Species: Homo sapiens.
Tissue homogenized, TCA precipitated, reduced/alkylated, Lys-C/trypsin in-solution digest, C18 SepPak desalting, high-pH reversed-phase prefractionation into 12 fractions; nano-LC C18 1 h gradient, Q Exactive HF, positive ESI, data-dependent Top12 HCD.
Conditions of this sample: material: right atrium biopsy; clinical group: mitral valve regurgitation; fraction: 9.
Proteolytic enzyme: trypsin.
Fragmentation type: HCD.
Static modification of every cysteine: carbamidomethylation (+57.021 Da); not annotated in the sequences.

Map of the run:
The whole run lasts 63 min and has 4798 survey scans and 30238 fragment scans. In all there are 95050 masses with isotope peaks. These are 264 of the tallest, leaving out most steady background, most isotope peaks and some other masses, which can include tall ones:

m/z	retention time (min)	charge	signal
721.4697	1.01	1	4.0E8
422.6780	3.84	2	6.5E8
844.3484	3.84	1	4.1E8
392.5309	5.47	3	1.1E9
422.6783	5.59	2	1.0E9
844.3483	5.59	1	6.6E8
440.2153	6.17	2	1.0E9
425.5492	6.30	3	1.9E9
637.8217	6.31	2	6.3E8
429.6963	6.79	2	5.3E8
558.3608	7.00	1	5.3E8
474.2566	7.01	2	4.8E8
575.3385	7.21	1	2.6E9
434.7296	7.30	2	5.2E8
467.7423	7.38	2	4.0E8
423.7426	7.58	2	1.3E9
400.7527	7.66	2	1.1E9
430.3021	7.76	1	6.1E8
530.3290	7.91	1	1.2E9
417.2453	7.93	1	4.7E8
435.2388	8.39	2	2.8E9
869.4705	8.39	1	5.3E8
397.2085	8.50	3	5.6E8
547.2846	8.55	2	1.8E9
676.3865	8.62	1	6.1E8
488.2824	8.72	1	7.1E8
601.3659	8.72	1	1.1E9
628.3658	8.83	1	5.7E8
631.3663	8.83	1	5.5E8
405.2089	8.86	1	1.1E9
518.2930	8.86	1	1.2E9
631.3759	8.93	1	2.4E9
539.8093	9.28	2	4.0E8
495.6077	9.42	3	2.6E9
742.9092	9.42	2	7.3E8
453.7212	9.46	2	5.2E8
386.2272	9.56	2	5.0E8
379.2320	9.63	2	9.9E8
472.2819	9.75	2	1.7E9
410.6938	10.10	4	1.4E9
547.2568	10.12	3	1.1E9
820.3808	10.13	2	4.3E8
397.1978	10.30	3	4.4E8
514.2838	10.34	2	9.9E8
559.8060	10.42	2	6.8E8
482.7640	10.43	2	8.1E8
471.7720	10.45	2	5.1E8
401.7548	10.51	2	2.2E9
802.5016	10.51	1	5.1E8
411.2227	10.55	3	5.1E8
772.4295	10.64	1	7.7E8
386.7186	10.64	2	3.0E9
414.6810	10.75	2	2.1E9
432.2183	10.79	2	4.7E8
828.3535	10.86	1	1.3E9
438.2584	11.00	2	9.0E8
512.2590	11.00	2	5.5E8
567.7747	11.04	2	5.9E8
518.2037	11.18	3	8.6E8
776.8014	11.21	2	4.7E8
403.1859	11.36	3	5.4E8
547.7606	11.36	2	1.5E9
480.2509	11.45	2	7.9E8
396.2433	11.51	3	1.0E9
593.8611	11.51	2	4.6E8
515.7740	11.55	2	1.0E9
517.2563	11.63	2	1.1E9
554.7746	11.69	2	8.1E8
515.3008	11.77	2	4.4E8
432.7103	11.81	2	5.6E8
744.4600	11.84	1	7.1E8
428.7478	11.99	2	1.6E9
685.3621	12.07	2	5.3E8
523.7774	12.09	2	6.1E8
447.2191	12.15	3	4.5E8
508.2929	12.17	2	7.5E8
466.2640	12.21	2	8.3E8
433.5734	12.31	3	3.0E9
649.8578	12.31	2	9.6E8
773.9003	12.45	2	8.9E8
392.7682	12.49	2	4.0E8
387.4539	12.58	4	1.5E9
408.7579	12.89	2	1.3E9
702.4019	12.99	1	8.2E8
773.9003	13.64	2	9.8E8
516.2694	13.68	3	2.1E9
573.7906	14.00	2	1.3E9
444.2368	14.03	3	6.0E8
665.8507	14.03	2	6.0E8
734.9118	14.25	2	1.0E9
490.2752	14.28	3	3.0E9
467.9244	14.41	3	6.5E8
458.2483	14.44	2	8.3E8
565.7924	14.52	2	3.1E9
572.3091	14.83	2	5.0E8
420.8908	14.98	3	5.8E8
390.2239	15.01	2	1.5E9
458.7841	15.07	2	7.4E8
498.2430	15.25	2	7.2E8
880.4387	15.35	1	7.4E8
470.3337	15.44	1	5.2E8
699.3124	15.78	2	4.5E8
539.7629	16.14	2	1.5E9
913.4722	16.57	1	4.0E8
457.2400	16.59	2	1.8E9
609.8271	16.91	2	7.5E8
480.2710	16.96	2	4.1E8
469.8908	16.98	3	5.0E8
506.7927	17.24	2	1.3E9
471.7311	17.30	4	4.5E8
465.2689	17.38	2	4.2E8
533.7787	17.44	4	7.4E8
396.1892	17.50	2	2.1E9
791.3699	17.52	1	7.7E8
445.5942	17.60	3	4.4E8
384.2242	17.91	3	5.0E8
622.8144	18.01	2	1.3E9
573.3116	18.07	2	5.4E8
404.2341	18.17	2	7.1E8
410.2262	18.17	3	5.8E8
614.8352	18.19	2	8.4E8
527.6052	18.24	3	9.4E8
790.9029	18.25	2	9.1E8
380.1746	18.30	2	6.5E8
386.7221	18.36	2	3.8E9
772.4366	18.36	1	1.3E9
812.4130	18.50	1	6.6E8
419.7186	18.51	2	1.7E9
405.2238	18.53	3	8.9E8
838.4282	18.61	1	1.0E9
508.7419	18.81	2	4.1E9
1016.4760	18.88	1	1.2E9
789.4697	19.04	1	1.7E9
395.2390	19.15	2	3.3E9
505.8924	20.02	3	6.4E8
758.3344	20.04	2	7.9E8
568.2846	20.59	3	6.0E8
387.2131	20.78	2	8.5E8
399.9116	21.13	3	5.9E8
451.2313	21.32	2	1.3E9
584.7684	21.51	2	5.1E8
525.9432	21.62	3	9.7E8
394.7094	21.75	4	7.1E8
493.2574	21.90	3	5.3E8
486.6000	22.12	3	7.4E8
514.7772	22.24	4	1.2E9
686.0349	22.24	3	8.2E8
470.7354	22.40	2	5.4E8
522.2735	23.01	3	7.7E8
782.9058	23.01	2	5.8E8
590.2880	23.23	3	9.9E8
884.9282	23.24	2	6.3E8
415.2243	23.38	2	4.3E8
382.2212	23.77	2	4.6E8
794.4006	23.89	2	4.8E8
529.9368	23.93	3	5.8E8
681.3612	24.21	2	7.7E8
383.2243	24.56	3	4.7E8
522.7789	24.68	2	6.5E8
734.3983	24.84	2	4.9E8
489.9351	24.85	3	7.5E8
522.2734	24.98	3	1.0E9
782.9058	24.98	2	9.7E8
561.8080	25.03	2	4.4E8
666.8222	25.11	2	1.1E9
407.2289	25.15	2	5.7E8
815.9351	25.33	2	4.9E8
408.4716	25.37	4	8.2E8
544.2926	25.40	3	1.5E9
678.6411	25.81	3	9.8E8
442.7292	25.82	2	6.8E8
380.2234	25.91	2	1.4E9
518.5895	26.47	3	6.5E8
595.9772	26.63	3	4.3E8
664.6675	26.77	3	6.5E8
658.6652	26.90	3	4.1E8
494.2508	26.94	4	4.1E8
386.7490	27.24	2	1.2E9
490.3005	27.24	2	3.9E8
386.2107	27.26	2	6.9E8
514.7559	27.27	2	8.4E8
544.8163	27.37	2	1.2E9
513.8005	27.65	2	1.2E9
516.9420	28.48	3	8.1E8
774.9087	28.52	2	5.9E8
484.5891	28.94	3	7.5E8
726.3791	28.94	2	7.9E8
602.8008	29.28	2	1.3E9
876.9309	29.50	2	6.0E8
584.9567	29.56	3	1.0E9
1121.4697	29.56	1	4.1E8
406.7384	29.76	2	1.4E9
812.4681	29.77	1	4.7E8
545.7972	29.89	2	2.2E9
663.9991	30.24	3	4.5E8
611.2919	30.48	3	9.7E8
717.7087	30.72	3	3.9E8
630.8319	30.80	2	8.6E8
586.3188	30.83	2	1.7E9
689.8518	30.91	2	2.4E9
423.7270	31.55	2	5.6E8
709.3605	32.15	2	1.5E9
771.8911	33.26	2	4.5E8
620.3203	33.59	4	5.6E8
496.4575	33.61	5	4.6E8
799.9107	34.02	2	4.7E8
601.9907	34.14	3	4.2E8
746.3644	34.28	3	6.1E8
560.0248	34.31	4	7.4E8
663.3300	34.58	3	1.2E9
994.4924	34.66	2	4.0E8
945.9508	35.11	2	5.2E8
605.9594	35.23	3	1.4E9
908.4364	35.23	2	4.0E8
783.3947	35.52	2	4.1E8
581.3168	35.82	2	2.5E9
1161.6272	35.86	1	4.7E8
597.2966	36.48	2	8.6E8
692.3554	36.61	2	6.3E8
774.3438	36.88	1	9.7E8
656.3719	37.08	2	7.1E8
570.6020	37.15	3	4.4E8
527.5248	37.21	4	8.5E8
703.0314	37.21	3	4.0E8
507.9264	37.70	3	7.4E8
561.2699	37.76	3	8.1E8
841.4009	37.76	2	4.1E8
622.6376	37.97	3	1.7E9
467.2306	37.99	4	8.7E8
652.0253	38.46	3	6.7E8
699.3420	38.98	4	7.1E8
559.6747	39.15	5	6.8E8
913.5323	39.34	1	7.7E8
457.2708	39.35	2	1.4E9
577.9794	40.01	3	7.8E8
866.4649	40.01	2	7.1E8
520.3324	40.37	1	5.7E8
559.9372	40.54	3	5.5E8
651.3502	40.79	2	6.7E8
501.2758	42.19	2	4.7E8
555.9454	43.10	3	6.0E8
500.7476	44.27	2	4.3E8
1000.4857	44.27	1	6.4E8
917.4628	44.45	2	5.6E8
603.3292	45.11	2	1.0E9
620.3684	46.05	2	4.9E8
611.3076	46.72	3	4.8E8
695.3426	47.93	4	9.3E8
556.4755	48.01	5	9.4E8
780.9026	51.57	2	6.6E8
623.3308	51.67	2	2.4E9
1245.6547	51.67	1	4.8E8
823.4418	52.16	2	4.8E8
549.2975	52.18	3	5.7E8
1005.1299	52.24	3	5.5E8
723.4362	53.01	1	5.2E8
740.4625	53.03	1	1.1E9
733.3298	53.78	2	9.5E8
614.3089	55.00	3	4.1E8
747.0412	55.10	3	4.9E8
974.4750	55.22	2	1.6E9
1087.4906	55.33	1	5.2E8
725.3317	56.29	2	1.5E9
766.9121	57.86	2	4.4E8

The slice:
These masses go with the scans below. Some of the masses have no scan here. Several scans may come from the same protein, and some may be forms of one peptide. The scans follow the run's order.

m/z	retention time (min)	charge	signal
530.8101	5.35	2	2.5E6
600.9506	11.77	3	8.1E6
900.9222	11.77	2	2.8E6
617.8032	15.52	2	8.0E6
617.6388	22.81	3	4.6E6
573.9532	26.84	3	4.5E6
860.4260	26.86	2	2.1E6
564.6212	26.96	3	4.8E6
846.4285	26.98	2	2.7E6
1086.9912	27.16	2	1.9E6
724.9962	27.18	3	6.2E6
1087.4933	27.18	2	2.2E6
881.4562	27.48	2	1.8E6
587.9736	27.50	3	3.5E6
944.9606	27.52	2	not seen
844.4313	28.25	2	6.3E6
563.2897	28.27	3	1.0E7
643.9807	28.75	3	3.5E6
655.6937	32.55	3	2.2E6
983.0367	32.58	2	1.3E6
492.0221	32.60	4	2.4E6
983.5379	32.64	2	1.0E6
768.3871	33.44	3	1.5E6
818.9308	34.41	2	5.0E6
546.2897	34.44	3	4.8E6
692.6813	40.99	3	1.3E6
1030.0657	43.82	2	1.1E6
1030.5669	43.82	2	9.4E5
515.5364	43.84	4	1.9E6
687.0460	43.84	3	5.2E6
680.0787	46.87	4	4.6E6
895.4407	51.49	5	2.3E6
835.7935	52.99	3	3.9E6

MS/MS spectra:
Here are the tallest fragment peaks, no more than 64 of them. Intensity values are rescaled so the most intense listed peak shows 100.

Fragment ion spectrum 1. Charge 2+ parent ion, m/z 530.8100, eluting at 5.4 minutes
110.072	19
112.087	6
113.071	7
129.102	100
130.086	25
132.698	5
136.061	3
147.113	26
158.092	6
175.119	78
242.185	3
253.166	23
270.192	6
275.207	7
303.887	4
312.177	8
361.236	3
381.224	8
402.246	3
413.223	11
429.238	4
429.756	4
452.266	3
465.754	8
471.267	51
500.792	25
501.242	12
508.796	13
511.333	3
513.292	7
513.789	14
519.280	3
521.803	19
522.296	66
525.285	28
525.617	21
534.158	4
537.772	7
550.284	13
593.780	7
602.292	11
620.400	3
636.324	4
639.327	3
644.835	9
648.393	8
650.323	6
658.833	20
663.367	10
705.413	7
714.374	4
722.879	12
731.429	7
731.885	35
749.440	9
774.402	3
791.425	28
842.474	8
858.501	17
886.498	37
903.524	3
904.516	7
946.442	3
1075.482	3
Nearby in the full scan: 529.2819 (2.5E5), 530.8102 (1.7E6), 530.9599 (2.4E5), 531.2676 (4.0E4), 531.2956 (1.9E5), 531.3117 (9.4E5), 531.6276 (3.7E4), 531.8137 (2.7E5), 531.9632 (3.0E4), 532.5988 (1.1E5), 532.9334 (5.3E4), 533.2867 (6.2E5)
Candidate sequences:
* LRQLHTHR | 99%
Protein: Ryanodine receptor 2 (RYR2, Q92736)
Explained peaks: 110.072 [H immonium], 112.087 [R-NH3 immonium], 158.092 [y1-NH3], 175.119 [y1], 253.166 [b2-NH3], 270.192 [b2], 312.177 [y2], 381.224 [b3-NH3], 413.223 [y3], 465.754 [y7-NH3++], 511.333 [b4], 521.803 [precursor-H2O++], 522.296 [precursor-NH3++], 550.284 [y4], 620.400 [a5], 648.393 [b5], 663.367 [y5], 731.429 [b6-H2O], 749.440 [b6], 774.402 [y6-NH3], 791.425 [y6], 858.501 [a7], 886.498 [b7]

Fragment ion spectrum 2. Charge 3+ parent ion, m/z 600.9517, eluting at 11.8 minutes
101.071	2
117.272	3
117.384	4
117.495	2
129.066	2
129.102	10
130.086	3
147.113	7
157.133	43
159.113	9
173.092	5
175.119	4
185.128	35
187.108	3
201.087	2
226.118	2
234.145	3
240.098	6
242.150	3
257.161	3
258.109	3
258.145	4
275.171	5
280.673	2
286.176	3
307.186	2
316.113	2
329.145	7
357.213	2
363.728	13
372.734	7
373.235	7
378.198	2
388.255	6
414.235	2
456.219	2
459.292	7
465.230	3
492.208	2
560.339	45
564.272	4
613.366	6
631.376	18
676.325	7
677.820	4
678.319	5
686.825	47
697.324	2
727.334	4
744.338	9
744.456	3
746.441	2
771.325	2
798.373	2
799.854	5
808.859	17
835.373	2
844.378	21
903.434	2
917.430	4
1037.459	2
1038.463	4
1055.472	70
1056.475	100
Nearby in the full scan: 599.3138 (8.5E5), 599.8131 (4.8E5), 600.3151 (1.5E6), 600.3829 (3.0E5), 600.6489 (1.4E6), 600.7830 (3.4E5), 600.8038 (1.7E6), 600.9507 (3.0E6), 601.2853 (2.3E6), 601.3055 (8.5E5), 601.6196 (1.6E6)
Candidate sequences:
* IAEDPSRDGPSPNSGSSK | 99%
Protein: Ryanodine receptor 2 (RYR2, Q92736)
Explained peaks: 129.102 [y1-H2O], 130.086 [y1-NH3], 147.113 [y1], 157.133 [a2], 185.128 [b2], 234.145 [y2], 286.176 [a3], 316.113 [internal AED], 378.198 [y4], 456.219 [internal DPSR], 465.230 [y5], 676.325 [y7], 677.820 [y14-H2O++], 678.319 [y14-NH3++], 686.825 [y14++], 744.338 [y15++], 799.854 [y16-H2O++], 808.859 [y16++], 835.373 [y17-H2O++], 844.378 [y17++], 917.430 [y10]

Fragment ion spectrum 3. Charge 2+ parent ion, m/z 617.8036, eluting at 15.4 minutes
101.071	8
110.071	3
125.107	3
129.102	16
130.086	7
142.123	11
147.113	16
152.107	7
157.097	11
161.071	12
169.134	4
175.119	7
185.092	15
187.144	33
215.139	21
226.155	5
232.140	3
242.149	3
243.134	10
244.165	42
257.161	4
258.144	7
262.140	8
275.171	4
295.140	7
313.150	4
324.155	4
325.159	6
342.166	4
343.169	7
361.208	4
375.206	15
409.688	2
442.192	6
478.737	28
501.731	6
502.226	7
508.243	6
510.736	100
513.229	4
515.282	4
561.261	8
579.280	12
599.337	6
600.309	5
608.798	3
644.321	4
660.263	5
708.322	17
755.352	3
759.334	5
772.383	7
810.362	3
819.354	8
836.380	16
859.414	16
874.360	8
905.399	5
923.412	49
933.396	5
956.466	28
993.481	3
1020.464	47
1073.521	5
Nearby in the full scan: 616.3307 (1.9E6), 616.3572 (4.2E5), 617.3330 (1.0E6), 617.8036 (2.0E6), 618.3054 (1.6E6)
Candidate sequences:
* LTPSQEAM[Oxidation]VDK | 99%
Protein: Ryanodine receptor 2 (RYR2, Q92736)
Explained peaks: 101.071 [Q immonium], 129.102 [y1-H2O], 130.086 [y1-NH3], 147.113 [y1], 157.097 [internal PS-CO], 185.092 [internal PS], 187.144 [a2], 215.139 [b2], 262.140 [y2], 295.140 [internal PSQ-H2O], 313.150 [internal PSQ], 361.208 [y3], 409.688 [y7-H2O++], 442.192 [internal PSQE], 478.737 [y9-CH4SO++], 501.731 [y9-H2O++], 502.226 [y9-NH3++], 508.243 [y4], 510.736 [y9++], 513.229 [internal PSQEA], 515.282 [y5-CH4SO], 561.261 [y10++], 579.280 [y5], 608.798 [precursor-H2O++], 644.321 [y6-CH4SO], 660.263 [internal PSQEAM[Oxidation]], 708.322 [y6], 772.383 [y7-CH4SO], 819.354 [y7-NH3], 836.380 [y7], 859.414 [y8-CH4SO], 905.399 [y8-H2O], 923.412 [y8], 956.466 [y9-CH4SO], 1020.464 [y9]

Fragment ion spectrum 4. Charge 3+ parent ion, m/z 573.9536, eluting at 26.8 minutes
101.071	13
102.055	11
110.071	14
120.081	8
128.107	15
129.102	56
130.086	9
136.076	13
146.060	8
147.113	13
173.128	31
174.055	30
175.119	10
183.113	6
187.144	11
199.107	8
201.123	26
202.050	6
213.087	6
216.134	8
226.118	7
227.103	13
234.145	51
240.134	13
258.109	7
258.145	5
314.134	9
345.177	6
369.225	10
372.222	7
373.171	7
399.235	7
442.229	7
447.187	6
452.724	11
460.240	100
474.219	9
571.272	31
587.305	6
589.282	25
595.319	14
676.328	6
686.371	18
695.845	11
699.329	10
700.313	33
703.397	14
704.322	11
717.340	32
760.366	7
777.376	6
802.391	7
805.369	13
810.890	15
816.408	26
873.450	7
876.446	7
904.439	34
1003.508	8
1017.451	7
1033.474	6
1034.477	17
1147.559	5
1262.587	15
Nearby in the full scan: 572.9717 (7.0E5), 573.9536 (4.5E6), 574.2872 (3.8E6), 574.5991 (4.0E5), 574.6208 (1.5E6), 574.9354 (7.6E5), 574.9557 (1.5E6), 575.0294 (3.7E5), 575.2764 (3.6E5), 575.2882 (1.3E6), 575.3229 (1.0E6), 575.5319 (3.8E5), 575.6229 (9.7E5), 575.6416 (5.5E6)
Candidate sequences:
* VTEKDIW[Dioxidation]VQEPESK | 90%
Protein: Amine oxidase [flavin-containing] A (MAOA, P21397)
Explained peaks: 101.071 [Q immonium], 102.055 [E immonium], 129.102 [y1-H2O], 130.086 [y1-NH3], 147.113 [y1], 173.128 [a2], 183.113 [b2-H2O], 199.107 [internal EP-CO], 201.123 [b2], 216.134 [y2-H2O], 227.103 [internal EP], 234.145 [y2], 240.134 [internal EK-H2O], 258.109 [internal QE], 258.145 [internal EK], 314.134 [internal PES], 345.177 [y3-H2O], 373.171 [internal EKD], 442.229 [y4-H2O], 447.187 [internal DIW[Dioxidation]], 452.724 [b7++], 460.240 [y4], 474.219 [internal TEKD], 571.272 [y5-H2O], 589.282 [y5], 686.371 [b6], 695.845 [y11++], 699.329 [y6-H2O], 700.313 [y6-NH3], 717.340 [y6], 760.366 [y12++], 810.890 [y13++], 816.408 [y7], 876.446 [a7], 904.439 [b7], 1003.508 [b8], 1017.451 [y8-NH3], 1034.477 [y8], 1147.559 [y9], 1262.587 [y10]

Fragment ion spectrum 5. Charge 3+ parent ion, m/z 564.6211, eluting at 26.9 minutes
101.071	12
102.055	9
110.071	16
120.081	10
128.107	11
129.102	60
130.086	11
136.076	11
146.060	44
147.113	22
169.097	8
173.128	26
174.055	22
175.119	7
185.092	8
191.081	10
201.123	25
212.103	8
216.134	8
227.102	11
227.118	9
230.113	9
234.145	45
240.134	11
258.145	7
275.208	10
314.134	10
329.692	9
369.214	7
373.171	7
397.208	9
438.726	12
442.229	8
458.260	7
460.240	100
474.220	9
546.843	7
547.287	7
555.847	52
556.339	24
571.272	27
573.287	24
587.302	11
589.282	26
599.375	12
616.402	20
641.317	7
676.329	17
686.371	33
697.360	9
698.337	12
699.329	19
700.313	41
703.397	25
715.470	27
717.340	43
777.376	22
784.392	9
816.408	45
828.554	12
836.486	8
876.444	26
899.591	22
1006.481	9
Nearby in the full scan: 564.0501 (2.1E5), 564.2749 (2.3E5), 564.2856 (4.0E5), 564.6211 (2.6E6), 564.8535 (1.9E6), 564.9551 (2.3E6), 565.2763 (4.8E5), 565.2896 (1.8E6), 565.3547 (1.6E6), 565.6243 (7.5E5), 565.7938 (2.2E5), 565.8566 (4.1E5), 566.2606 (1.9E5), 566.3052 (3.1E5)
Relative to scan 4, this peptide measures about 28.00 Da lighter. Shared peaks include that scan's b2, b6, y1, y2, y4, y5, y6 and y7. Moved by the same mass, divided by the ion's charge: that scan's b7 to 876.444, b7++ to 438.726, y8 to 1006.481.
Candidate sequences:
* VTEKDIW[Trp->Kynurenin]VQEPESK | 90%
Protein: Amine oxidase [flavin-containing] A (MAOA, P21397)
Explained peaks: 101.071 [Q immonium], 102.055 [E immonium], 129.102 [y1-H2O], 130.086 [y1-NH3], 147.113 [y1], 173.128 [a2], 201.123 [b2], 216.134 [y2-H2O], 227.102 [internal EP], 234.145 [y2], 240.134 [internal EK-H2O], 258.145 [internal EK], 314.134 [internal PES], 373.171 [internal EKD], 438.726 [b7++], 442.229 [y4-H2O], 458.260 [b4], 460.240 [y4], 474.220 [internal TEKD], 547.287 [internal KDIW[Trp->Kynurenin]], 571.272 [y5-H2O], 573.287 [b5], 589.282 [y5], 686.371 [b6], 699.329 [y6-H2O], 700.313 [y6-NH3], 717.340 [y6], 816.408 [y7], 876.444 [b7], 1006.481 [y8]

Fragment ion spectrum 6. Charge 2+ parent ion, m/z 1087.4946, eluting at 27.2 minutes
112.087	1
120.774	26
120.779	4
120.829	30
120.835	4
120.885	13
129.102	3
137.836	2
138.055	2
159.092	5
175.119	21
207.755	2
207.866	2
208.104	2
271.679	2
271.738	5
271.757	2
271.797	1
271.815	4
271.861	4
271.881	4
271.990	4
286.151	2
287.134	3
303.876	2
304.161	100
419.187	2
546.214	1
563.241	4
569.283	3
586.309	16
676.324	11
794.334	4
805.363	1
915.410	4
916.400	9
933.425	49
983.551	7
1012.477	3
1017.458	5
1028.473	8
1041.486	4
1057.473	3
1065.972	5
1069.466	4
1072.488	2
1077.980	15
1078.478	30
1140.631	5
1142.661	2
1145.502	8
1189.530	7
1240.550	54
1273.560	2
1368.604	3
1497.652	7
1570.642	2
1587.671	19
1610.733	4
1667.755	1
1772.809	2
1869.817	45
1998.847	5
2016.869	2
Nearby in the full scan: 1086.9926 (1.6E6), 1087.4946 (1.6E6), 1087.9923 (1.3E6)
Candidate sequences:
* VGWSRPGCQPDQELGSDER selected as M+1 | 99%
Protein: Ryanodine receptor 2 (RYR2, Q92736)
Explained peaks: 112.087 [R-NH3 immonium], 129.102 [a2], 159.092 [W immonium], 175.119 [y1], 286.151 [y2-H2O], 287.134 [y2-NH3], 304.161 [y2], 419.187 [y3], 546.214 [y5-NH3], 563.241 [y5], 569.283 [b5-NH3], 586.309 [b5], 676.324 [y6], 794.334 [y14++], 805.363 [y7], 915.410 [y8-H2O], 916.400 [y8-NH3], 933.425 [y8], 1028.473 [b9], 1077.980 [precursor-H2O++], 1078.478 [precursor-NH3++], 1145.502 [y10], 1240.550 [b11], 1273.560 [y11], 1368.604 [b12], 1497.652 [b13], 1570.642 [y14-NH3], 1587.671 [y14], 1610.733 [b14], 1667.755 [b15], 1869.817 [b17], 1998.847 [b18], 2016.869 [y17]

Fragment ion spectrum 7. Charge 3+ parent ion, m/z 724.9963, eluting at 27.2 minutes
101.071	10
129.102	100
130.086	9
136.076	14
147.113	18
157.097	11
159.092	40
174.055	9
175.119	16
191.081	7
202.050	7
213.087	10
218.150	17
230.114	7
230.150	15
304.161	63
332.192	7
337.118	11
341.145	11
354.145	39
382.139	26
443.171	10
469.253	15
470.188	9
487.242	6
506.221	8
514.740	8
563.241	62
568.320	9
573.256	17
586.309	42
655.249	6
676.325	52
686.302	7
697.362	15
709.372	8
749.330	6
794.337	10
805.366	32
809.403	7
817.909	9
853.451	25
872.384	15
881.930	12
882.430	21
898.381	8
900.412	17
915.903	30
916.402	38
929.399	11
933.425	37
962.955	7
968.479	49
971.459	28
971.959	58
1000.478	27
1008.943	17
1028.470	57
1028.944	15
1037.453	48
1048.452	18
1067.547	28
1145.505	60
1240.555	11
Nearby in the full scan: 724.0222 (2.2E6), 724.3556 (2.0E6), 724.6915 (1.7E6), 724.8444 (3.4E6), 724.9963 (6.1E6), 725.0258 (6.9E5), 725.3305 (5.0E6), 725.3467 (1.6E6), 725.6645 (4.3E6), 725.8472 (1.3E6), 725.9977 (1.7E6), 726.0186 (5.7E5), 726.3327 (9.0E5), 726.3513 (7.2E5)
Candidate sequences:
* VGWSRPGCQPDQELGSDER | 99%
Protein: Ryanodine receptor 2 (RYR2, Q92736)
Explained peaks: 101.071 [Q immonium], 129.102 [a2], 157.097 [b2], 159.092 [W immonium], 175.119 [y1], 213.087 [internal PD], 304.161 [y2], 341.145 [internal QPD], 443.171 [internal PGCQ], 470.188 [internal PDQE], 487.242 [internal GWSR], 506.221 [y4], 514.740 [b9++], 563.241 [y5], 573.256 [y10++], 586.309 [b5], 655.249 [internal PGCQPD], 676.325 [y6], 749.330 [b13++], 794.337 [y14++], 805.366 [y7], 872.384 [y15++], 900.412 [b8], 915.903 [y16++], 916.402 [y8-NH3], 933.425 [y8], 1000.478 [a9], 1008.943 [y17++], 1028.470 [b9], 1028.944 [y18-NH3++], 1037.453 [y18++], 1048.452 [y9], 1145.505 [y10], 1240.555 [b11]

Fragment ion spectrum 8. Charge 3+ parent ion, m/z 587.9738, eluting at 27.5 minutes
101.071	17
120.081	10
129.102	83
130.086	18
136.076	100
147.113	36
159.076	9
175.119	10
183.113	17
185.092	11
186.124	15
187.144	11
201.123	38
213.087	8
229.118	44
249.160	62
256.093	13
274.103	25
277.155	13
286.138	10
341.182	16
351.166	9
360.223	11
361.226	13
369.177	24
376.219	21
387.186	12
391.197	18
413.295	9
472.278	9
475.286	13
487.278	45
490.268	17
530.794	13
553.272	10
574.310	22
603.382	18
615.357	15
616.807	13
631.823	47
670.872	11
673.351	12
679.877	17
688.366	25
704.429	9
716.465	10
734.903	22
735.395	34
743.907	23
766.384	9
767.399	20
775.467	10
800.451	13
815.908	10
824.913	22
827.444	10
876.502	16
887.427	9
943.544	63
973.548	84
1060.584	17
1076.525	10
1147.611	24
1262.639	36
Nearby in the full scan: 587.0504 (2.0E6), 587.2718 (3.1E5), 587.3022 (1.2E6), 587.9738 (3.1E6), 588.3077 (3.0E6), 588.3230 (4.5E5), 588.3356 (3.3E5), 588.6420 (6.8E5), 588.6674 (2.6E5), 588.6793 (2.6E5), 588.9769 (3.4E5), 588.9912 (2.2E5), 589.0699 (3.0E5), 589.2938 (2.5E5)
Candidate sequences:
* IDGTIDSSPCLKVTQK | 99%
Protein: Ryanodine receptor 2 (RYR2, Q92736)
Explained peaks: 101.071 [Q immonium], 129.102 [y1-H2O], 130.086 [y1-NH3], 147.113 [y1], 159.076 [internal GT], 185.092 [internal SP], 201.123 [a2], 229.118 [b2], 256.093 [internal DGT-H2O], 274.103 [internal DGT], 286.138 [b3], 369.177 [b4-H2O], 376.219 [y3], 387.186 [b4], 475.286 [y4], 487.278 [y8++], 530.794 [y9++], 574.310 [y10++], 603.382 [y5], 631.823 [y11++], 688.366 [y12++], 716.465 [y6], 767.399 [y14++], 815.908 [y15-H2O++], 824.913 [y15++], 876.502 [y7], 973.548 [y8], 1060.584 [y9], 1147.611 [y10], 1262.639 [y11]

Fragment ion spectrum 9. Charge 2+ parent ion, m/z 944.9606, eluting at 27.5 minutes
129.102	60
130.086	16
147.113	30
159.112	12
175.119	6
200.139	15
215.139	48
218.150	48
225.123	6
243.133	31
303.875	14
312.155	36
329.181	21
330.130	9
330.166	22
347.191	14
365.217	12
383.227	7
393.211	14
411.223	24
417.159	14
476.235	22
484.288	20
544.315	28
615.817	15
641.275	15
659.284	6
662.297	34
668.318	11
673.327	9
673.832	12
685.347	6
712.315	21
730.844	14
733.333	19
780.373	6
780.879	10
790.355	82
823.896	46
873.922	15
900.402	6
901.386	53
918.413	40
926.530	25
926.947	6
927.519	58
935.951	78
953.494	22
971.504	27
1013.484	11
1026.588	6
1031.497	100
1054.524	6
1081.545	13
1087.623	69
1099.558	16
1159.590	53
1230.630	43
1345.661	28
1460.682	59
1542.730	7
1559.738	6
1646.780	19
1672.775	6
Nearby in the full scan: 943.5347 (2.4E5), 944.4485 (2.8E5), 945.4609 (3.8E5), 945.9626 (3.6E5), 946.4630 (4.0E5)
Candidate sequences:
* ELSVDDAKLQGAGEEEAK | 99%
Protein: Ryanodine receptor 2 (RYR2, Q92736)
Explained peaks: 129.102 [y1-H2O], 130.086 [y1-NH3], 147.113 [y1], 200.139 [y2-H2O], 215.139 [a2], 218.150 [y2], 225.123 [b2-H2O], 243.133 [b2], 312.155 [b3-H2O], 329.181 [y3-H2O], 330.130 [internal VDD], 330.166 [b3], 347.191 [y3], 411.223 [b4-H2O], 417.159 [internal SVDD], 476.235 [y4], 615.817 [y12++], 641.275 [b6-H2O], 659.284 [b6], 662.297 [y6], 673.327 [y13++], 673.832 [y13++ M+1], 712.315 [b7-H2O], 730.844 [y14++], 733.333 [y7], 780.373 [y15++], 780.879 [y15++ M+1], 790.355 [y8], 823.896 [y16++], 900.402 [y9-H2O], 901.386 [y9-NH3], 918.413 [y9], 935.951 [precursor-H2O++], 953.494 [b9-H2O], 971.504 [b9], 1013.484 [y10-H2O], 1031.497 [y10], 1081.545 [b10-H2O], 1099.558 [b10], 1159.590 [y11], 1230.630 [y12], 1345.661 [y13], 1460.682 [y14], 1542.730 [b15], 1559.738 [y15], 1646.780 [y16]

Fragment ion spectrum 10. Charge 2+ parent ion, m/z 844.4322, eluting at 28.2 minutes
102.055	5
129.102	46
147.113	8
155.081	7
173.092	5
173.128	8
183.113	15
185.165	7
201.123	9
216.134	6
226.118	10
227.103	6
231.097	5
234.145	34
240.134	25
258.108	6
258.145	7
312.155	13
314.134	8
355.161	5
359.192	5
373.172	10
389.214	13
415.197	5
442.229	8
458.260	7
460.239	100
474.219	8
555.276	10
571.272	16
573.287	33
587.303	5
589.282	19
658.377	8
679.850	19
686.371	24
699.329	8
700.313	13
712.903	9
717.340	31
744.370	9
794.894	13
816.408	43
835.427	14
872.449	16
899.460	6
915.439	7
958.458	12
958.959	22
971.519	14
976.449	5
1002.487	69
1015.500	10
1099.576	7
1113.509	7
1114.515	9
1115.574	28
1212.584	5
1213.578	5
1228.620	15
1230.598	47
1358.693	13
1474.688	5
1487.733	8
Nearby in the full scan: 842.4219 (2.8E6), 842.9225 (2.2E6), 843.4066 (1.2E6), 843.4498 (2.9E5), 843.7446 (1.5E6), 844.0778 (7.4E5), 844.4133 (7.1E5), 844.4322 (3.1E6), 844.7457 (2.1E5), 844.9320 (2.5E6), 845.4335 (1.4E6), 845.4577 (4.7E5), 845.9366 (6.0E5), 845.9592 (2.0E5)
Compared with scan 5, this peptide measures about 3.99 Da lighter. Recurring here: that scan's b5, b6, y1, y2, y4, y5, y6 and y7. Shifted by that mass: scan 5's b7 to 872.449, y8 to 1002.487.
Candidate sequences:
* VTEKDIWVQEPESK | 99%
Protein: Amine oxidase [flavin-containing] A (MAOA, P21397)
Explained peaks: 102.055 [E immonium], 129.102 [y1-H2O], 147.113 [y1], 173.128 [a2], 183.113 [b2-H2O], 201.123 [b2], 216.134 [y2-H2O], 227.103 [internal EP], 231.097 [internal TE], 234.145 [y2], 240.134 [internal EK-H2O], 258.108 [internal QE], 258.145 [internal EK], 312.155 [b3-H2O], 314.134 [internal PES], 355.161 [internal QEP], 359.192 [internal TEK], 373.172 [internal EKD], 415.197 [internal DIW], 442.229 [y4-H2O], 458.260 [b4], 460.239 [y4], 474.219 [internal TEKD], 555.276 [b5-H2O], 571.272 [y5-H2O], 573.287 [b5], 589.282 [y5], 658.377 [a6], 679.850 [y11++], 686.371 [b6], 699.329 [y6-H2O], 700.313 [y6-NH3], 717.340 [y6], 744.370 [y12++], 794.894 [y13++], 816.408 [y7], 835.427 [precursor-H2O++], 872.449 [b7], 971.519 [b8], 1002.487 [y8], 1099.576 [b9], 1115.574 [y9], 1212.584 [y10-H2O], 1213.578 [y10-NH3], 1228.620 [b10], 1230.598 [y10], 1358.693 [y11], 1487.733 [y12]

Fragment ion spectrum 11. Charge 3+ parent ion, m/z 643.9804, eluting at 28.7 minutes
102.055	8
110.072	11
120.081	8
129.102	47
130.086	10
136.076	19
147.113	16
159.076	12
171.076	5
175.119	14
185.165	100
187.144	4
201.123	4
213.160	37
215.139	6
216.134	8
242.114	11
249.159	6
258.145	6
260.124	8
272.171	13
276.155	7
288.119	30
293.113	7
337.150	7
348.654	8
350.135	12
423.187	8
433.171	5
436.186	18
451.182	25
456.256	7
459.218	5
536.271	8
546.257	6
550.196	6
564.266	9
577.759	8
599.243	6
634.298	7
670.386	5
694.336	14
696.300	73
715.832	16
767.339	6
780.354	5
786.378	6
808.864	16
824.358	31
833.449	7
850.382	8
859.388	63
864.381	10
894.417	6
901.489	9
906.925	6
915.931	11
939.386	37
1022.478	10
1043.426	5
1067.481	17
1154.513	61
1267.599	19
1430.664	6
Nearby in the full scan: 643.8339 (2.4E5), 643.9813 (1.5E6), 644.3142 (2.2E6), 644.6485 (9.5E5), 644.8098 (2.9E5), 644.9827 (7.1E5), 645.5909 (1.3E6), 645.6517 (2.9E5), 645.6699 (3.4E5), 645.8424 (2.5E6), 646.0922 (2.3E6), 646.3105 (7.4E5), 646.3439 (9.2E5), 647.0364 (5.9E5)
Candidate sequences:
* VLTGEYISKDGAPYCEK | 99%
Protein: Actin-binding LIM protein 1 (ABLIM1, O14639)
Explained peaks: 102.055 [E immonium], 129.102 [y1-H2O], 130.086 [y1-NH3], 136.076 [Y immonium], 147.113 [y1], 159.076 [internal TG], 185.165 [a2], 187.144 [internal LT-CO], 201.123 [internal IS], 213.160 [b2], 215.139 [internal LT], 216.134 [internal SK], 258.145 [y2-H2O], 276.155 [y2], 288.119 [internal TGE], 293.113 [internal EY], 348.654 [y5++], 350.135 [internal GEY], 436.186 [y3], 451.182 [internal TGEY], 550.196 [internal PYCE], 577.759 [y10++], 599.243 [y4], 634.298 [y11++], 696.300 [y5], 715.832 [y12++], 767.339 [y6], 780.354 [y13++], 808.864 [y14++], 824.358 [y7], 850.382 [y15-H2O++], 859.388 [y15++], 906.925 [y16-H2O++], 915.931 [y16++], 939.386 [y8], 1067.481 [y9], 1154.513 [y10], 1267.599 [y11], 1430.664 [y12]

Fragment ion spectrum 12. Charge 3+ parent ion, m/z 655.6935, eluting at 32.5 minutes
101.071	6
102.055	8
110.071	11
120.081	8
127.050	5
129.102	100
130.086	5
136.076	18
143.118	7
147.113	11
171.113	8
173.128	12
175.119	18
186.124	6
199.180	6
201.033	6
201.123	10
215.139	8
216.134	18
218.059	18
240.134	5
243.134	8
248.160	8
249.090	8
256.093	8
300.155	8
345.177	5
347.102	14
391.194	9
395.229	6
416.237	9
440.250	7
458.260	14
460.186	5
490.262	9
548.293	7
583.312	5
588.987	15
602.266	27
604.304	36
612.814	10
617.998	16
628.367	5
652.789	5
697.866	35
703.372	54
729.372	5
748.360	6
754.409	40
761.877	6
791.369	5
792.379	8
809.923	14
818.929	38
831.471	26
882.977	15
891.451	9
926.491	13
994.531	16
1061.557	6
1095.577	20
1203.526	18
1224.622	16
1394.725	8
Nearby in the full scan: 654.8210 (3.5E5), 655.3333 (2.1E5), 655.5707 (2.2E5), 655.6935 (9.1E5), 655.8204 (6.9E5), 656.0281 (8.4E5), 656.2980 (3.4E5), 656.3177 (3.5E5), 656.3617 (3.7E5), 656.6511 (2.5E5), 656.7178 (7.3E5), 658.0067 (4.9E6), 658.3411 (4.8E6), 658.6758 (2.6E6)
Candidate sequences:
* LSKELGIETYKVNVSER | 99%
Protein: Amine oxidase [flavin-containing] A (MAOA, P21397)
Explained peaks: 102.055 [E immonium], 136.076 [Y immonium], 143.118 [internal LG-CO], 171.113 [internal LG], 173.128 [a2], 175.119 [y1], 201.123 [b2], 215.139 [internal EL-CO], 216.134 [internal SK], 243.134 [internal EL], 300.155 [internal ELG], 345.177 [internal SKE], 391.194 [y3], 416.237 [y7++], 440.250 [b4-H2O], 458.260 [b4], 490.262 [y4], 548.293 [y9++], 588.987 [y15+++], 604.304 [y5], 612.814 [y10++], 617.998 [y16+++], 628.367 [b6], 697.866 [y12++], 703.372 [y6], 754.409 [y13++], 809.923 [y14-H2O++], 818.929 [y14++], 831.471 [y7], 882.977 [y15++], 926.491 [y16++], 994.531 [y8], 1095.577 [y9], 1224.622 [y10], 1394.725 [y12]

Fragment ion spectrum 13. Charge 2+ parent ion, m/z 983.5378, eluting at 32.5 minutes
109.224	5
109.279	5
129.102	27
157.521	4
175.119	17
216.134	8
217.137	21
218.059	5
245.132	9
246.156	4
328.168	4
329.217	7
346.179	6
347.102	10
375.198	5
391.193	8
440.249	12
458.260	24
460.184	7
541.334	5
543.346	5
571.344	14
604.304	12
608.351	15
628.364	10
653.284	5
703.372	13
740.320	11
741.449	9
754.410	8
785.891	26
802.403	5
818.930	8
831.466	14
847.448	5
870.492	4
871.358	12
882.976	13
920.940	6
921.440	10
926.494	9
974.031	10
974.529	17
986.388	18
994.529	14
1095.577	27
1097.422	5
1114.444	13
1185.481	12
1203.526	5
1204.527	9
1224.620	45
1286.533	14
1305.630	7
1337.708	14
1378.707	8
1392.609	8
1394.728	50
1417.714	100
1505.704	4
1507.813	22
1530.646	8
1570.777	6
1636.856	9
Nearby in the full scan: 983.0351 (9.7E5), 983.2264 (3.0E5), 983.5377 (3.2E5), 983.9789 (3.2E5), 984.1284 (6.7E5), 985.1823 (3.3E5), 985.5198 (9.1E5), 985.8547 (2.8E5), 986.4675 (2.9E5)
Candidate sequences:
* LSKELGIETYKVNVSER selected as M+1 | 99%
Protein: Amine oxidase [flavin-containing] A (MAOA, P21397)
Explained peaks: 175.119 [y1], 216.134 [internal SK], 329.217 [b3], 391.193 [y3], 440.249 [b4-H2O], 458.260 [b4], 543.346 [a5], 571.344 [b5], 604.304 [y5], 628.364 [b6], 703.372 [y6], 741.449 [b7], 754.410 [y13++], 818.930 [y14++], 831.466 [y7], 870.492 [b8], 882.976 [y15++], 926.494 [y16++], 974.031 [precursor-H2O++], 974.529 [precursor-NH3++], 994.529 [y8], 1095.577 [y9], 1224.620 [y10], 1337.708 [y11], 1394.728 [y12], 1507.813 [y13], 1636.856 [y14]

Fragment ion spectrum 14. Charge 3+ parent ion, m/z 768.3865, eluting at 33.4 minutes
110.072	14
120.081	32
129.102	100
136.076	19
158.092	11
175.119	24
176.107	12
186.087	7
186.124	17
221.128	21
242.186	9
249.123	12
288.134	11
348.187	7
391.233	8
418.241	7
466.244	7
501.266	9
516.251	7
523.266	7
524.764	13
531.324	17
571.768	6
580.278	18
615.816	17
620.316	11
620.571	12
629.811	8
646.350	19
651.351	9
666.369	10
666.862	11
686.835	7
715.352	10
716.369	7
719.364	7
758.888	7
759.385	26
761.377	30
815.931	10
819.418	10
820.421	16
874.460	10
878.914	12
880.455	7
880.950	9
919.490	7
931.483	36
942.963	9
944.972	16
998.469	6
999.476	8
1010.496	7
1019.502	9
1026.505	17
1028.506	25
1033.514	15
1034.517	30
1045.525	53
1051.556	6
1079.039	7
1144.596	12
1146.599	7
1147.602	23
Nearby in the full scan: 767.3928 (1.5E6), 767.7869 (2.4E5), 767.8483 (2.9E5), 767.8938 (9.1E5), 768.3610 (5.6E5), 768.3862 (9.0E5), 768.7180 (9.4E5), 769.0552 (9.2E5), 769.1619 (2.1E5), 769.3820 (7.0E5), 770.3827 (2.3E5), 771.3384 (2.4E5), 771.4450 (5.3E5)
Candidate sequences:
* FTGIKHEW[Dioxidation]QVNGLDDIKDR | 85%
Protein: Cofilin-2 (CFL2, Q9Y281)
Explained peaks: 110.072 [H immonium], 120.081 [F immonium], 158.092 [y1-NH3], 175.119 [y1], 221.128 [a2], 242.186 [internal IK], 249.123 [b2], 288.134 [b3-H2O], 418.241 [y3], 466.244 [y8++], 516.251 [b8++], 523.266 [y9++], 531.324 [y4], 571.768 [b9-NH3++], 580.278 [b9++], 629.811 [b10++], 646.350 [y5], 666.369 [b6-H2O], 686.835 [b11++], 715.352 [b12++], 719.364 [y18+++], 761.377 [y6], 874.460 [y7], 878.914 [y14++], 931.483 [y8], 942.963 [y15++], 1019.502 [y17-NH3++], 1028.506 [y9-NH3], 1045.525 [y9], 1144.596 [y10]

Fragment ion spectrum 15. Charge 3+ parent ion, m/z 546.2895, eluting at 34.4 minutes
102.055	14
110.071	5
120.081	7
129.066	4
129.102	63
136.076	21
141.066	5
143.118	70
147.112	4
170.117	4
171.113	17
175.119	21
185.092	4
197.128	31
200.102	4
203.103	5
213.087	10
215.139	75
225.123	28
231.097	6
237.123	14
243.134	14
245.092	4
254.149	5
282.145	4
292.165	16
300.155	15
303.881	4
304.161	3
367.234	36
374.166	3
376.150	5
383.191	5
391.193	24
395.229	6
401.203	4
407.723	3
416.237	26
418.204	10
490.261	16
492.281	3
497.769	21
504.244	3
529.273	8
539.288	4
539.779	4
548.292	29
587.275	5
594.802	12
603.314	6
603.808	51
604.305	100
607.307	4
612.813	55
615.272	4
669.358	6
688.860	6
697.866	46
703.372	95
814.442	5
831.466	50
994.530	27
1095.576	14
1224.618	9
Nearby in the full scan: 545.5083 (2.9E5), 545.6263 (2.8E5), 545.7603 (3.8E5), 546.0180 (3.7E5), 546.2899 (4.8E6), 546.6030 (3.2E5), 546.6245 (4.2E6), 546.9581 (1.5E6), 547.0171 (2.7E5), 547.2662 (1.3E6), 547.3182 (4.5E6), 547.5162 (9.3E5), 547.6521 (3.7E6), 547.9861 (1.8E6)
Relative to scan 12, the neutral mass is about 328.21 Da lighter. Recurring here: that scan's y7, y7++, y8, y9, y9++, y10, y10++ and y12++. Shifted by that mass: that scan's b6 to 300.155 (b3 here).
Candidate sequences:
* ELGIETYKVNVSER | 99%
Protein: Amine oxidase [flavin-containing] A (MAOA, P21397)
Explained peaks: 102.055 [a1], 136.076 [Y immonium], 143.118 [internal LG-CO], 171.113 [internal LG], 175.119 [y1], 203.103 [internal ET-CO], 213.087 [internal ET-H2O], 215.139 [a2], 225.123 [b2-H2O], 231.097 [internal ET], 237.123 [y4-NH3++], 243.134 [b2], 282.145 [b3-H2O], 292.165 [internal YK], 300.155 [b3], 304.161 [y2], 374.166 [y3-NH3], 391.193 [y3], 395.229 [b4-H2O], 401.203 [internal GIET], 407.723 [y7-NH3++], 416.237 [y7++], 490.261 [y4], 492.281 [internal TYKV], 497.769 [y8++], 539.288 [y9-H2O++], 539.779 [y9-NH3++], 548.292 [y9++], 587.275 [y5-NH3], 603.808 [y10-H2O++], 604.305 [y5], 612.813 [y10++], 669.358 [y11++], 688.860 [y12-H2O++], 697.866 [y12++], 703.372 [y6], 814.442 [y7-NH3], 831.466 [y7], 994.530 [y8], 1095.576 [y9], 1224.618 [y10]

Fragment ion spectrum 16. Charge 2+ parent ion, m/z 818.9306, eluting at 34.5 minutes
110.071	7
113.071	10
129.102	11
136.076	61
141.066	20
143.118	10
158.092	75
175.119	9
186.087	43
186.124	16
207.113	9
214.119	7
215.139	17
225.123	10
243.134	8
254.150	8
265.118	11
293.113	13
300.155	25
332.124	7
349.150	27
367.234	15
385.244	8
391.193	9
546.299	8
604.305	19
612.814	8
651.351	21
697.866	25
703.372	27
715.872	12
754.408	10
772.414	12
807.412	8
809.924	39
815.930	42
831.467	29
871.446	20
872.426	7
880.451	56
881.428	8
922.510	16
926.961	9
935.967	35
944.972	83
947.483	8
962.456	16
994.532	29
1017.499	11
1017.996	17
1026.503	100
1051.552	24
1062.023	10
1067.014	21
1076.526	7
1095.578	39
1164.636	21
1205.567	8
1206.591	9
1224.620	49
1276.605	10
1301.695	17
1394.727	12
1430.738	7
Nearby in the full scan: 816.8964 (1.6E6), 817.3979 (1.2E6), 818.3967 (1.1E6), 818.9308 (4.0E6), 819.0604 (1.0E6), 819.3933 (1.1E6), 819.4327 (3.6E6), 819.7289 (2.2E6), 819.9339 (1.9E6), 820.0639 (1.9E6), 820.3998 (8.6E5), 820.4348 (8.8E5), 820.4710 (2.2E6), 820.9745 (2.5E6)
The same neutral mass as scan 15, in a different charge state and at about the same time. The peaks in common include scan 15's y5, y6, y7, y8, y9, y10, y10++ and y12++.
Candidate sequences:
* ELGIETYKVNVSER | 99%
Protein: Amine oxidase [flavin-containing] A (MAOA, P21397)
Explained peaks: 136.076 [Y immonium], 158.092 [y1-NH3], 175.119 [y1], 215.139 [a2], 225.123 [b2-H2O], 243.134 [b2], 300.155 [b3], 391.193 [y3], 604.305 [y5], 612.814 [y10++], 697.866 [y12++], 703.372 [y6], 754.408 [y13++], 809.924 [precursor-H2O++], 831.467 [y7], 994.532 [y8], 1095.578 [y9], 1224.620 [y10], 1394.727 [y12]

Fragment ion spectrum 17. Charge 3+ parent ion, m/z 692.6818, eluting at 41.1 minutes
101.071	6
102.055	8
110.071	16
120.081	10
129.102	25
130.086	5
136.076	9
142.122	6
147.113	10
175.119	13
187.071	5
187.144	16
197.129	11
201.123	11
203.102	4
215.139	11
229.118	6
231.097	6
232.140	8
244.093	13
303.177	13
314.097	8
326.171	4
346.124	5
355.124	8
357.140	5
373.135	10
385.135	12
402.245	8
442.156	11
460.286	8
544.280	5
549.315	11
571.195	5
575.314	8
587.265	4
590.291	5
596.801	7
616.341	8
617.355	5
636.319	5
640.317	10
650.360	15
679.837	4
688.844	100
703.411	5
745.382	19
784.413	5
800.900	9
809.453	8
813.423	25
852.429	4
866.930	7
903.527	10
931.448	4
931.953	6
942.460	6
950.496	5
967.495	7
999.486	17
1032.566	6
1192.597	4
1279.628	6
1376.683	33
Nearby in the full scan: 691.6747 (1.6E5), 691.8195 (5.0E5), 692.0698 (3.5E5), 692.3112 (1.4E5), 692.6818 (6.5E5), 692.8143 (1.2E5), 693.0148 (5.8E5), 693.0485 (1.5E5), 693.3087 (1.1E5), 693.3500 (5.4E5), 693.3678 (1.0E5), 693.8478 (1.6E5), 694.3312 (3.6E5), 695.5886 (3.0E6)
Candidate sequences:
* LTEDQLPSCESLKDTIAR | 99%
Protein: Phosphoglycerate mutase 1 (PGAM1, P18669)
Explained peaks: 101.071 [Q immonium], 102.055 [E immonium], 175.119 [y1], 187.144 [a2], 197.129 [b2-H2O], 201.123 [internal SL], 203.102 [internal TE-CO], 215.139 [b2], 231.097 [internal TE], 244.093 [internal DQ], 326.171 [b3-H2O], 346.124 [internal TED], 355.124 [internal EDQ-H2O], 373.135 [internal EDQ], 460.286 [y4], 575.314 [y5], 587.265 [b5], 596.801 [y10++], 640.317 [y11++], 679.837 [y12-H2O++], 688.844 [y12++], 703.411 [y6], 745.382 [y13++], 800.900 [y14-NH3++], 866.930 [y15++], 903.527 [y8], 931.448 [y16++], 931.953 [y16++ M+1], 942.460 [b17-H2O++], 1032.566 [y9], 1192.597 [y10], 1279.628 [y11], 1376.683 [y12]

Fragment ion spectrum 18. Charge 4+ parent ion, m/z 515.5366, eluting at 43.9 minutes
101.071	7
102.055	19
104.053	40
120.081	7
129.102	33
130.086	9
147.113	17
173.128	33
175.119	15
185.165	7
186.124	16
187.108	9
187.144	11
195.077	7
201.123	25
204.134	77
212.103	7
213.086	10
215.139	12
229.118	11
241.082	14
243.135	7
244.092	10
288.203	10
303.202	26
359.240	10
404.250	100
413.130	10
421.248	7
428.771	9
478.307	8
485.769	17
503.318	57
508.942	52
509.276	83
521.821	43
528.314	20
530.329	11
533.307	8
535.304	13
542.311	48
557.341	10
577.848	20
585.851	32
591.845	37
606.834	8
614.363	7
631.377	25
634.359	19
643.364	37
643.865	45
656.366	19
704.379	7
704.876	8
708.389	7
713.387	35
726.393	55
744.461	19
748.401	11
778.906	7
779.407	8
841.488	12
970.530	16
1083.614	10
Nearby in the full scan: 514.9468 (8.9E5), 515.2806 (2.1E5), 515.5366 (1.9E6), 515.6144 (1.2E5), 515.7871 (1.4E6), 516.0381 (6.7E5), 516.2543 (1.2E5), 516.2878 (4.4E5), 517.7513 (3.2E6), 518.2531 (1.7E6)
Candidate sequences:
* TLRKDQVELVENMVTVGK | 99%
Protein: Adenosine 5'-monophosphoramidase HINT3 (HINT3, Q9NQE9)
Explained peaks: 101.071 [Q immonium], 102.055 [E immonium], 104.053 [M immonium], 129.102 [y1-H2O], 130.086 [y1-NH3], 147.113 [y1], 173.128 [internal VT-CO], 186.124 [b3++], 187.108 [y2-NH3], 187.144 [a2], 201.123 [internal VT], 204.134 [y2], 215.139 [b2], 229.118 [internal VE], 243.135 [internal EL], 244.092 [internal DQ], 303.202 [y3], 404.250 [y4], 421.248 [b7++], 485.769 [b8++], 503.318 [y5], 533.307 [b9-H2O++], 542.311 [b9++], 591.845 [b10++], 614.363 [b5], 634.359 [y6], 656.366 [b11++], 704.379 [b12-H2O++], 704.876 [b12-NH3++], 713.387 [b12++], 748.401 [y7], 778.906 [b13++], 779.407 [b13++ M+1], 841.488 [b7], 970.530 [b8], 1083.614 [b9]

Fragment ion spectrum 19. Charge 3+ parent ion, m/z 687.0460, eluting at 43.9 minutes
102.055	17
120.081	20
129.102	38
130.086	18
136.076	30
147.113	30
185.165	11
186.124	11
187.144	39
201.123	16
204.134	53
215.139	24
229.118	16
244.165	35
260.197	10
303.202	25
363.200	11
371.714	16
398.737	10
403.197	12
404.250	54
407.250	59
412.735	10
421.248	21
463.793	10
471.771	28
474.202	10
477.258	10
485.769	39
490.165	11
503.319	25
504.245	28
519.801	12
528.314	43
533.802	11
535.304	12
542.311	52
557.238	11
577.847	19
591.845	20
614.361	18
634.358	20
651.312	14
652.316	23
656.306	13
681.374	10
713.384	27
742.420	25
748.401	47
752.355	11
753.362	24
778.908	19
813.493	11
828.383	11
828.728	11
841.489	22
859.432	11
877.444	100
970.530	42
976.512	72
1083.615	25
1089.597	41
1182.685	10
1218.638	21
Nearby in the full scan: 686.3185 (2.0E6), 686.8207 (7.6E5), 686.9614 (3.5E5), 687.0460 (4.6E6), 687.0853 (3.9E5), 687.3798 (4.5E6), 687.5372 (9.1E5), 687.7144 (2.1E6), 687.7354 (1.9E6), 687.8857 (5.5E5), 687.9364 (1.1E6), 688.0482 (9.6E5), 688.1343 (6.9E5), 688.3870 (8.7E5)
The same neutral mass as scan 18, in a different charge state and at about the same time. Shared peaks include that scan's b13++, y1, y2, y3, y4, y5, y6 and y7.
Candidate sequences:
* TLRKDQVELVENMVTVGK | 99%
Protein: Adenosine 5'-monophosphoramidase HINT3 (HINT3, Q9NQE9)
Explained peaks: 102.055 [E immonium], 129.102 [y1-H2O], 130.086 [y1-NH3], 147.113 [y1], 186.124 [b3++], 187.144 [a2], 201.123 [internal VT], 204.134 [y2], 215.139 [b2], 229.118 [internal VE], 303.202 [y3], 363.200 [b6-NH3++], 371.714 [b6++], 404.250 [y4], 412.735 [b7-NH3++], 421.248 [b7++], 474.202 [internal VENM], 477.258 [b8-NH3++], 485.769 [b8++], 503.319 [y5], 533.802 [b9-NH3++], 542.311 [b9++], 591.845 [b10++], 614.361 [b5], 634.358 [y6], 681.374 [precursor-NH3+++], 713.384 [b12++], 742.420 [b6], 748.401 [y7], 778.908 [b13++], 813.493 [a7], 841.489 [b7], 859.432 [y8-H2O], 877.444 [y8], 970.530 [b8], 976.512 [y9], 1083.615 [b9], 1089.597 [y10], 1182.685 [b10], 1218.638 [y11]

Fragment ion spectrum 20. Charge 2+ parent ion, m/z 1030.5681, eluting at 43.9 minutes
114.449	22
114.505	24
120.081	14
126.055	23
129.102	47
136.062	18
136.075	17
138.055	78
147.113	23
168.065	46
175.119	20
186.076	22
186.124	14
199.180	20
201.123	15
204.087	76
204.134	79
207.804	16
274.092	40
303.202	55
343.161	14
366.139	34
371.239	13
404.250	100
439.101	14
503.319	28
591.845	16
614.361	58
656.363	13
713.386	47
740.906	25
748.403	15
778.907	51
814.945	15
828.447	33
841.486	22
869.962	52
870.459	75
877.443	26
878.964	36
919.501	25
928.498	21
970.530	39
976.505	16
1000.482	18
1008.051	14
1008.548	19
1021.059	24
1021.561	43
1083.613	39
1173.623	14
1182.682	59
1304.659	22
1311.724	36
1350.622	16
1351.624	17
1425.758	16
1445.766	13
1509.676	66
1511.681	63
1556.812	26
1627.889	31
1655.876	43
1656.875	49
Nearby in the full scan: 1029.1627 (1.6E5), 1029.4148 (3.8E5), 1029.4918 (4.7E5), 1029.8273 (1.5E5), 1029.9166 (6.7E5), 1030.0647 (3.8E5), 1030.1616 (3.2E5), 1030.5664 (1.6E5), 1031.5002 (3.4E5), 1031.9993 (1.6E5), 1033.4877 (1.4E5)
Candidate sequences:
* TLRKDQVELVENMVTVGK selected as M+1 | 99%
Protein: Adenosine 5'-monophosphoramidase HINT3 (HINT3, Q9NQE9)
Explained peaks: 129.102 [y1-H2O], 147.113 [y1], 186.124 [y2-H2O], 201.123 [internal VT], 204.134 [y2], 303.202 [y3], 343.161 [internal DQV], 371.239 [b3], 404.250 [y4], 503.319 [y5], 591.845 [b10++], 614.361 [b5], 656.363 [b11++], 713.386 [b12++], 748.403 [y7], 778.907 [b13++], 828.447 [b14++], 841.486 [b7], 869.962 [b15-H2O++], 870.459 [b15-NH3++], 877.443 [y8], 878.964 [b15++], 919.501 [b16-H2O++], 928.498 [b16++], 970.530 [b8], 976.505 [y9], 1021.059 [precursor-H2O++], 1021.561 [precursor-H2O++ M+1], 1083.613 [b9], 1182.682 [b10], 1311.724 [b11], 1425.758 [b12], 1445.766 [y13], 1556.812 [b13], 1627.889 [a14], 1655.876 [b14], 1656.875 [b14 M+1]

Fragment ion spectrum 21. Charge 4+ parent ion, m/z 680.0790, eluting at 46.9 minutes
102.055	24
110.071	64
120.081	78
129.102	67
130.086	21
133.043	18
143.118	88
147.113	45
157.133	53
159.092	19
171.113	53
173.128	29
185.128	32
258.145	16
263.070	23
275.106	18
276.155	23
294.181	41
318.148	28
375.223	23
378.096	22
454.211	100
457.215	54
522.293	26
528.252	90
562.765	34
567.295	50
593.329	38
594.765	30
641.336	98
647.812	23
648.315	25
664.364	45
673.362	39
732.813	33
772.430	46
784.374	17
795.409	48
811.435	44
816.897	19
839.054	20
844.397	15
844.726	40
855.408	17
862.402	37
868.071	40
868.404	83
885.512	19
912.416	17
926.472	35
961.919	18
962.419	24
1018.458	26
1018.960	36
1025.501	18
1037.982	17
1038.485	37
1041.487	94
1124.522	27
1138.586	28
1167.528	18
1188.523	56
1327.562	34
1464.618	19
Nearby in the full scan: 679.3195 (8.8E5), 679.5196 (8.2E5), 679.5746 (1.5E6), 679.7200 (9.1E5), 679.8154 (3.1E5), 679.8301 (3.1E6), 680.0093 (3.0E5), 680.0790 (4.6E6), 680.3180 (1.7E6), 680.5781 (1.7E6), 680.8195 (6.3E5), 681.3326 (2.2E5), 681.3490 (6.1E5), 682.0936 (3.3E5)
Candidate sequences:
* IAGRQDPGTELLHCENEDLICFK selected as M+2 | 99%
Protein: Adenosine 5'-monophosphoramidase HINT3 (HINT3, Q9NQE9)
Explained peaks: 102.055 [E immonium], 110.071 [H immonium], 120.081 [F immonium], 129.102 [y1-H2O], 130.086 [y1-NH3], 133.043 [C(cam) immonium], 147.113 [y1], 157.133 [a2], 185.128 [b2], 294.181 [y2], 454.211 [y3], 457.215 [internal GRQD], 567.295 [y4], 641.336 [b6], 732.813 [y11++], 795.409 [b8], 844.397 [y21+++], 844.726 [y21+++ M+1], 868.071 [y22+++], 868.404 [y22+++ M+1], 1018.458 [b18++], 1018.960 [b18++ M+1], 1025.501 [b10], 1037.982 [y17++], 1038.485 [y8], 1138.586 [b11], 1167.528 [y9], 1327.562 [y10], 1464.618 [y11]

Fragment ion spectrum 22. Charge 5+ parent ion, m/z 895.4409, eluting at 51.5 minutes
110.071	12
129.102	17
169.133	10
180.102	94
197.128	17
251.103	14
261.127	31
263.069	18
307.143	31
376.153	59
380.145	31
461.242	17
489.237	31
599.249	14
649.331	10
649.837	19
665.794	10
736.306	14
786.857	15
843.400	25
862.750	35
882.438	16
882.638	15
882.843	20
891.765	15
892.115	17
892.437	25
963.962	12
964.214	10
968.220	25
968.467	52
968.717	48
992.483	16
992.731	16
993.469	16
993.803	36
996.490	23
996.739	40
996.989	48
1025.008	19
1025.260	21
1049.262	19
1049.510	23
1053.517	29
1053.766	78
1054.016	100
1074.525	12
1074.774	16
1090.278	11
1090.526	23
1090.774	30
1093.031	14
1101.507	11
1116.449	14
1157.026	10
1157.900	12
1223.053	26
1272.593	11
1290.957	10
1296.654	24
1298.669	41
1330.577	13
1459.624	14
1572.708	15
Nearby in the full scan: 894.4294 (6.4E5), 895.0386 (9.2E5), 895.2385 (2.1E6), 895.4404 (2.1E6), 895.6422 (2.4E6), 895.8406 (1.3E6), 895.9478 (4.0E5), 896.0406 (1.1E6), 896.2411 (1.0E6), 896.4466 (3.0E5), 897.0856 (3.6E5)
Candidate sequences:
* IM[Oxidation]DLLGDQVKLNHPVTHVDQSSDNIIIETLNHEHYECK selected as M+2 | 85%
Protein: Amine oxidase [flavin-containing] A (MAOA, P21397)
Explained peaks: 110.071 [H immonium], 129.102 [y1-H2O], 197.128 [b2-CH4SO], 261.127 [b2], 307.143 [y2], 376.153 [b3], 461.242 [a4], 489.237 [b4], 599.249 [y4], 649.331 [internal PVTHVD], 665.794 [y10++], 736.306 [y5], 786.857 [y12++], 843.400 [y13++], 891.765 [b24+++], 993.469 [y25+++], 993.803 [y25+++ M+1], 1101.507 [y18++], 1116.449 [y8], 1157.026 [y19-NH3++], 1223.053 [y20++], 1272.593 [y21++], 1330.577 [y10], 1459.624 [y11], 1572.708 [y12]

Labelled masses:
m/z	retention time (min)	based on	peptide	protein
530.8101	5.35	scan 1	LRQLHTHR	RYR2
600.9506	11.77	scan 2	IAEDPSRDGPSPNSGSSK	RYR2
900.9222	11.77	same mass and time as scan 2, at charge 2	IAEDPSRDGPSPNSGSSK	RYR2
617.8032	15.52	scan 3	LTPSQEAM[Oxidation]VDK	RYR2
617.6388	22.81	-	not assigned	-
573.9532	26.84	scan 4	VTEKDIW[Dioxidation]VQEPESK	MAOA
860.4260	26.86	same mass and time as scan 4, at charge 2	VTEKDIW[Dioxidation]VQEPESK	MAOA
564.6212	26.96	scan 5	VTEKDIW[Trp->Kynurenin]VQEPESK	MAOA
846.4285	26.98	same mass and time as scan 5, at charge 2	VTEKDIW[Trp->Kynurenin]VQEPESK	MAOA
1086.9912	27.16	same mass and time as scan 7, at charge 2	VGWSRPGCQPDQELGSDER	RYR2
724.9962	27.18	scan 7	VGWSRPGCQPDQELGSDER	RYR2
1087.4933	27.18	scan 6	VGWSRPGCQPDQELGSDER selected as M+1	RYR2
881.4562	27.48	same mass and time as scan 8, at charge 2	IDGTIDSSPCLKVTQK	RYR2
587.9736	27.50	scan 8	IDGTIDSSPCLKVTQK	RYR2
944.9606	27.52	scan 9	ELSVDDAKLQGAGEEEAK	RYR2
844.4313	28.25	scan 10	VTEKDIWVQEPESK	MAOA
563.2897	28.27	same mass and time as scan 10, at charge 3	VTEKDIWVQEPESK	MAOA
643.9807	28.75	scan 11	VLTGEYISKDGAPYCEK	ABLIM1
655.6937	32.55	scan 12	LSKELGIETYKVNVSER	MAOA
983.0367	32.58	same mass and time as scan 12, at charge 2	LSKELGIETYKVNVSER	MAOA
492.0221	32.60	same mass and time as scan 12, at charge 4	LSKELGIETYKVNVSER	MAOA
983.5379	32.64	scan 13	LSKELGIETYKVNVSER selected as M+1	MAOA
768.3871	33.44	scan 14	FTGIKHEW[Dioxidation]QVNGLDDIKDR	CFL2
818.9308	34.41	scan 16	ELGIETYKVNVSER	MAOA
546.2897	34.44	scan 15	ELGIETYKVNVSER	MAOA
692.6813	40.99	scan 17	LTEDQLPSCESLKDTIAR	PGAM1
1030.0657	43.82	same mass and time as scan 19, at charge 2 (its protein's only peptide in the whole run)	TLRKDQVELVENMVTVGK	HINT3 (rests on one peptide)
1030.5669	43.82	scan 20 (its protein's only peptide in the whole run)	TLRKDQVELVENMVTVGK selected as M+1	HINT3 (rests on one peptide)
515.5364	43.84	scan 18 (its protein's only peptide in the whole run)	TLRKDQVELVENMVTVGK	HINT3 (rests on one peptide)
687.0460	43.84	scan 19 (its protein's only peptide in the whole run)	TLRKDQVELVENMVTVGK	HINT3 (rests on one peptide)
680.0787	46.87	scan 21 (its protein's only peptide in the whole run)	IAGRQDPGTELLHCENEDLICFK selected as M+2	HINT3 (rests on one peptide)
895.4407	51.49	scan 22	IM[Oxidation]DLLGDQVKLNHPVTHVDQSSDNIIIETLNHEHYECK selected as M+2	MAOA
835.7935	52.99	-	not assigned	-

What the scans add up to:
- Scans 1, 2, 3, 6, 7, 8 and 9: 6 peptides of Ryanodine receptor 2 (RYR2, Q92736). These scans cover residues 988-998, 1115-1133, 1273-1288, 1867-1884, 2353-2370 and 4462-4469 of its 4967 residues.
- Scans 4, 5, 10, 12, 13, 15, 16 and 22: 4 peptides of Amine oxidase [flavin-containing] A (MAOA, P21397). These scans cover residues 80-96, 230-267 and 466-479 of its 527 residues.
- Scans 18, 19, 20 and 21: 2 peptides of Adenosine 5'-monophosphoramidase HINT3 (HINT3, Q9NQE9). These scans cover residues 53-75 and 98-115 of its 182 residues.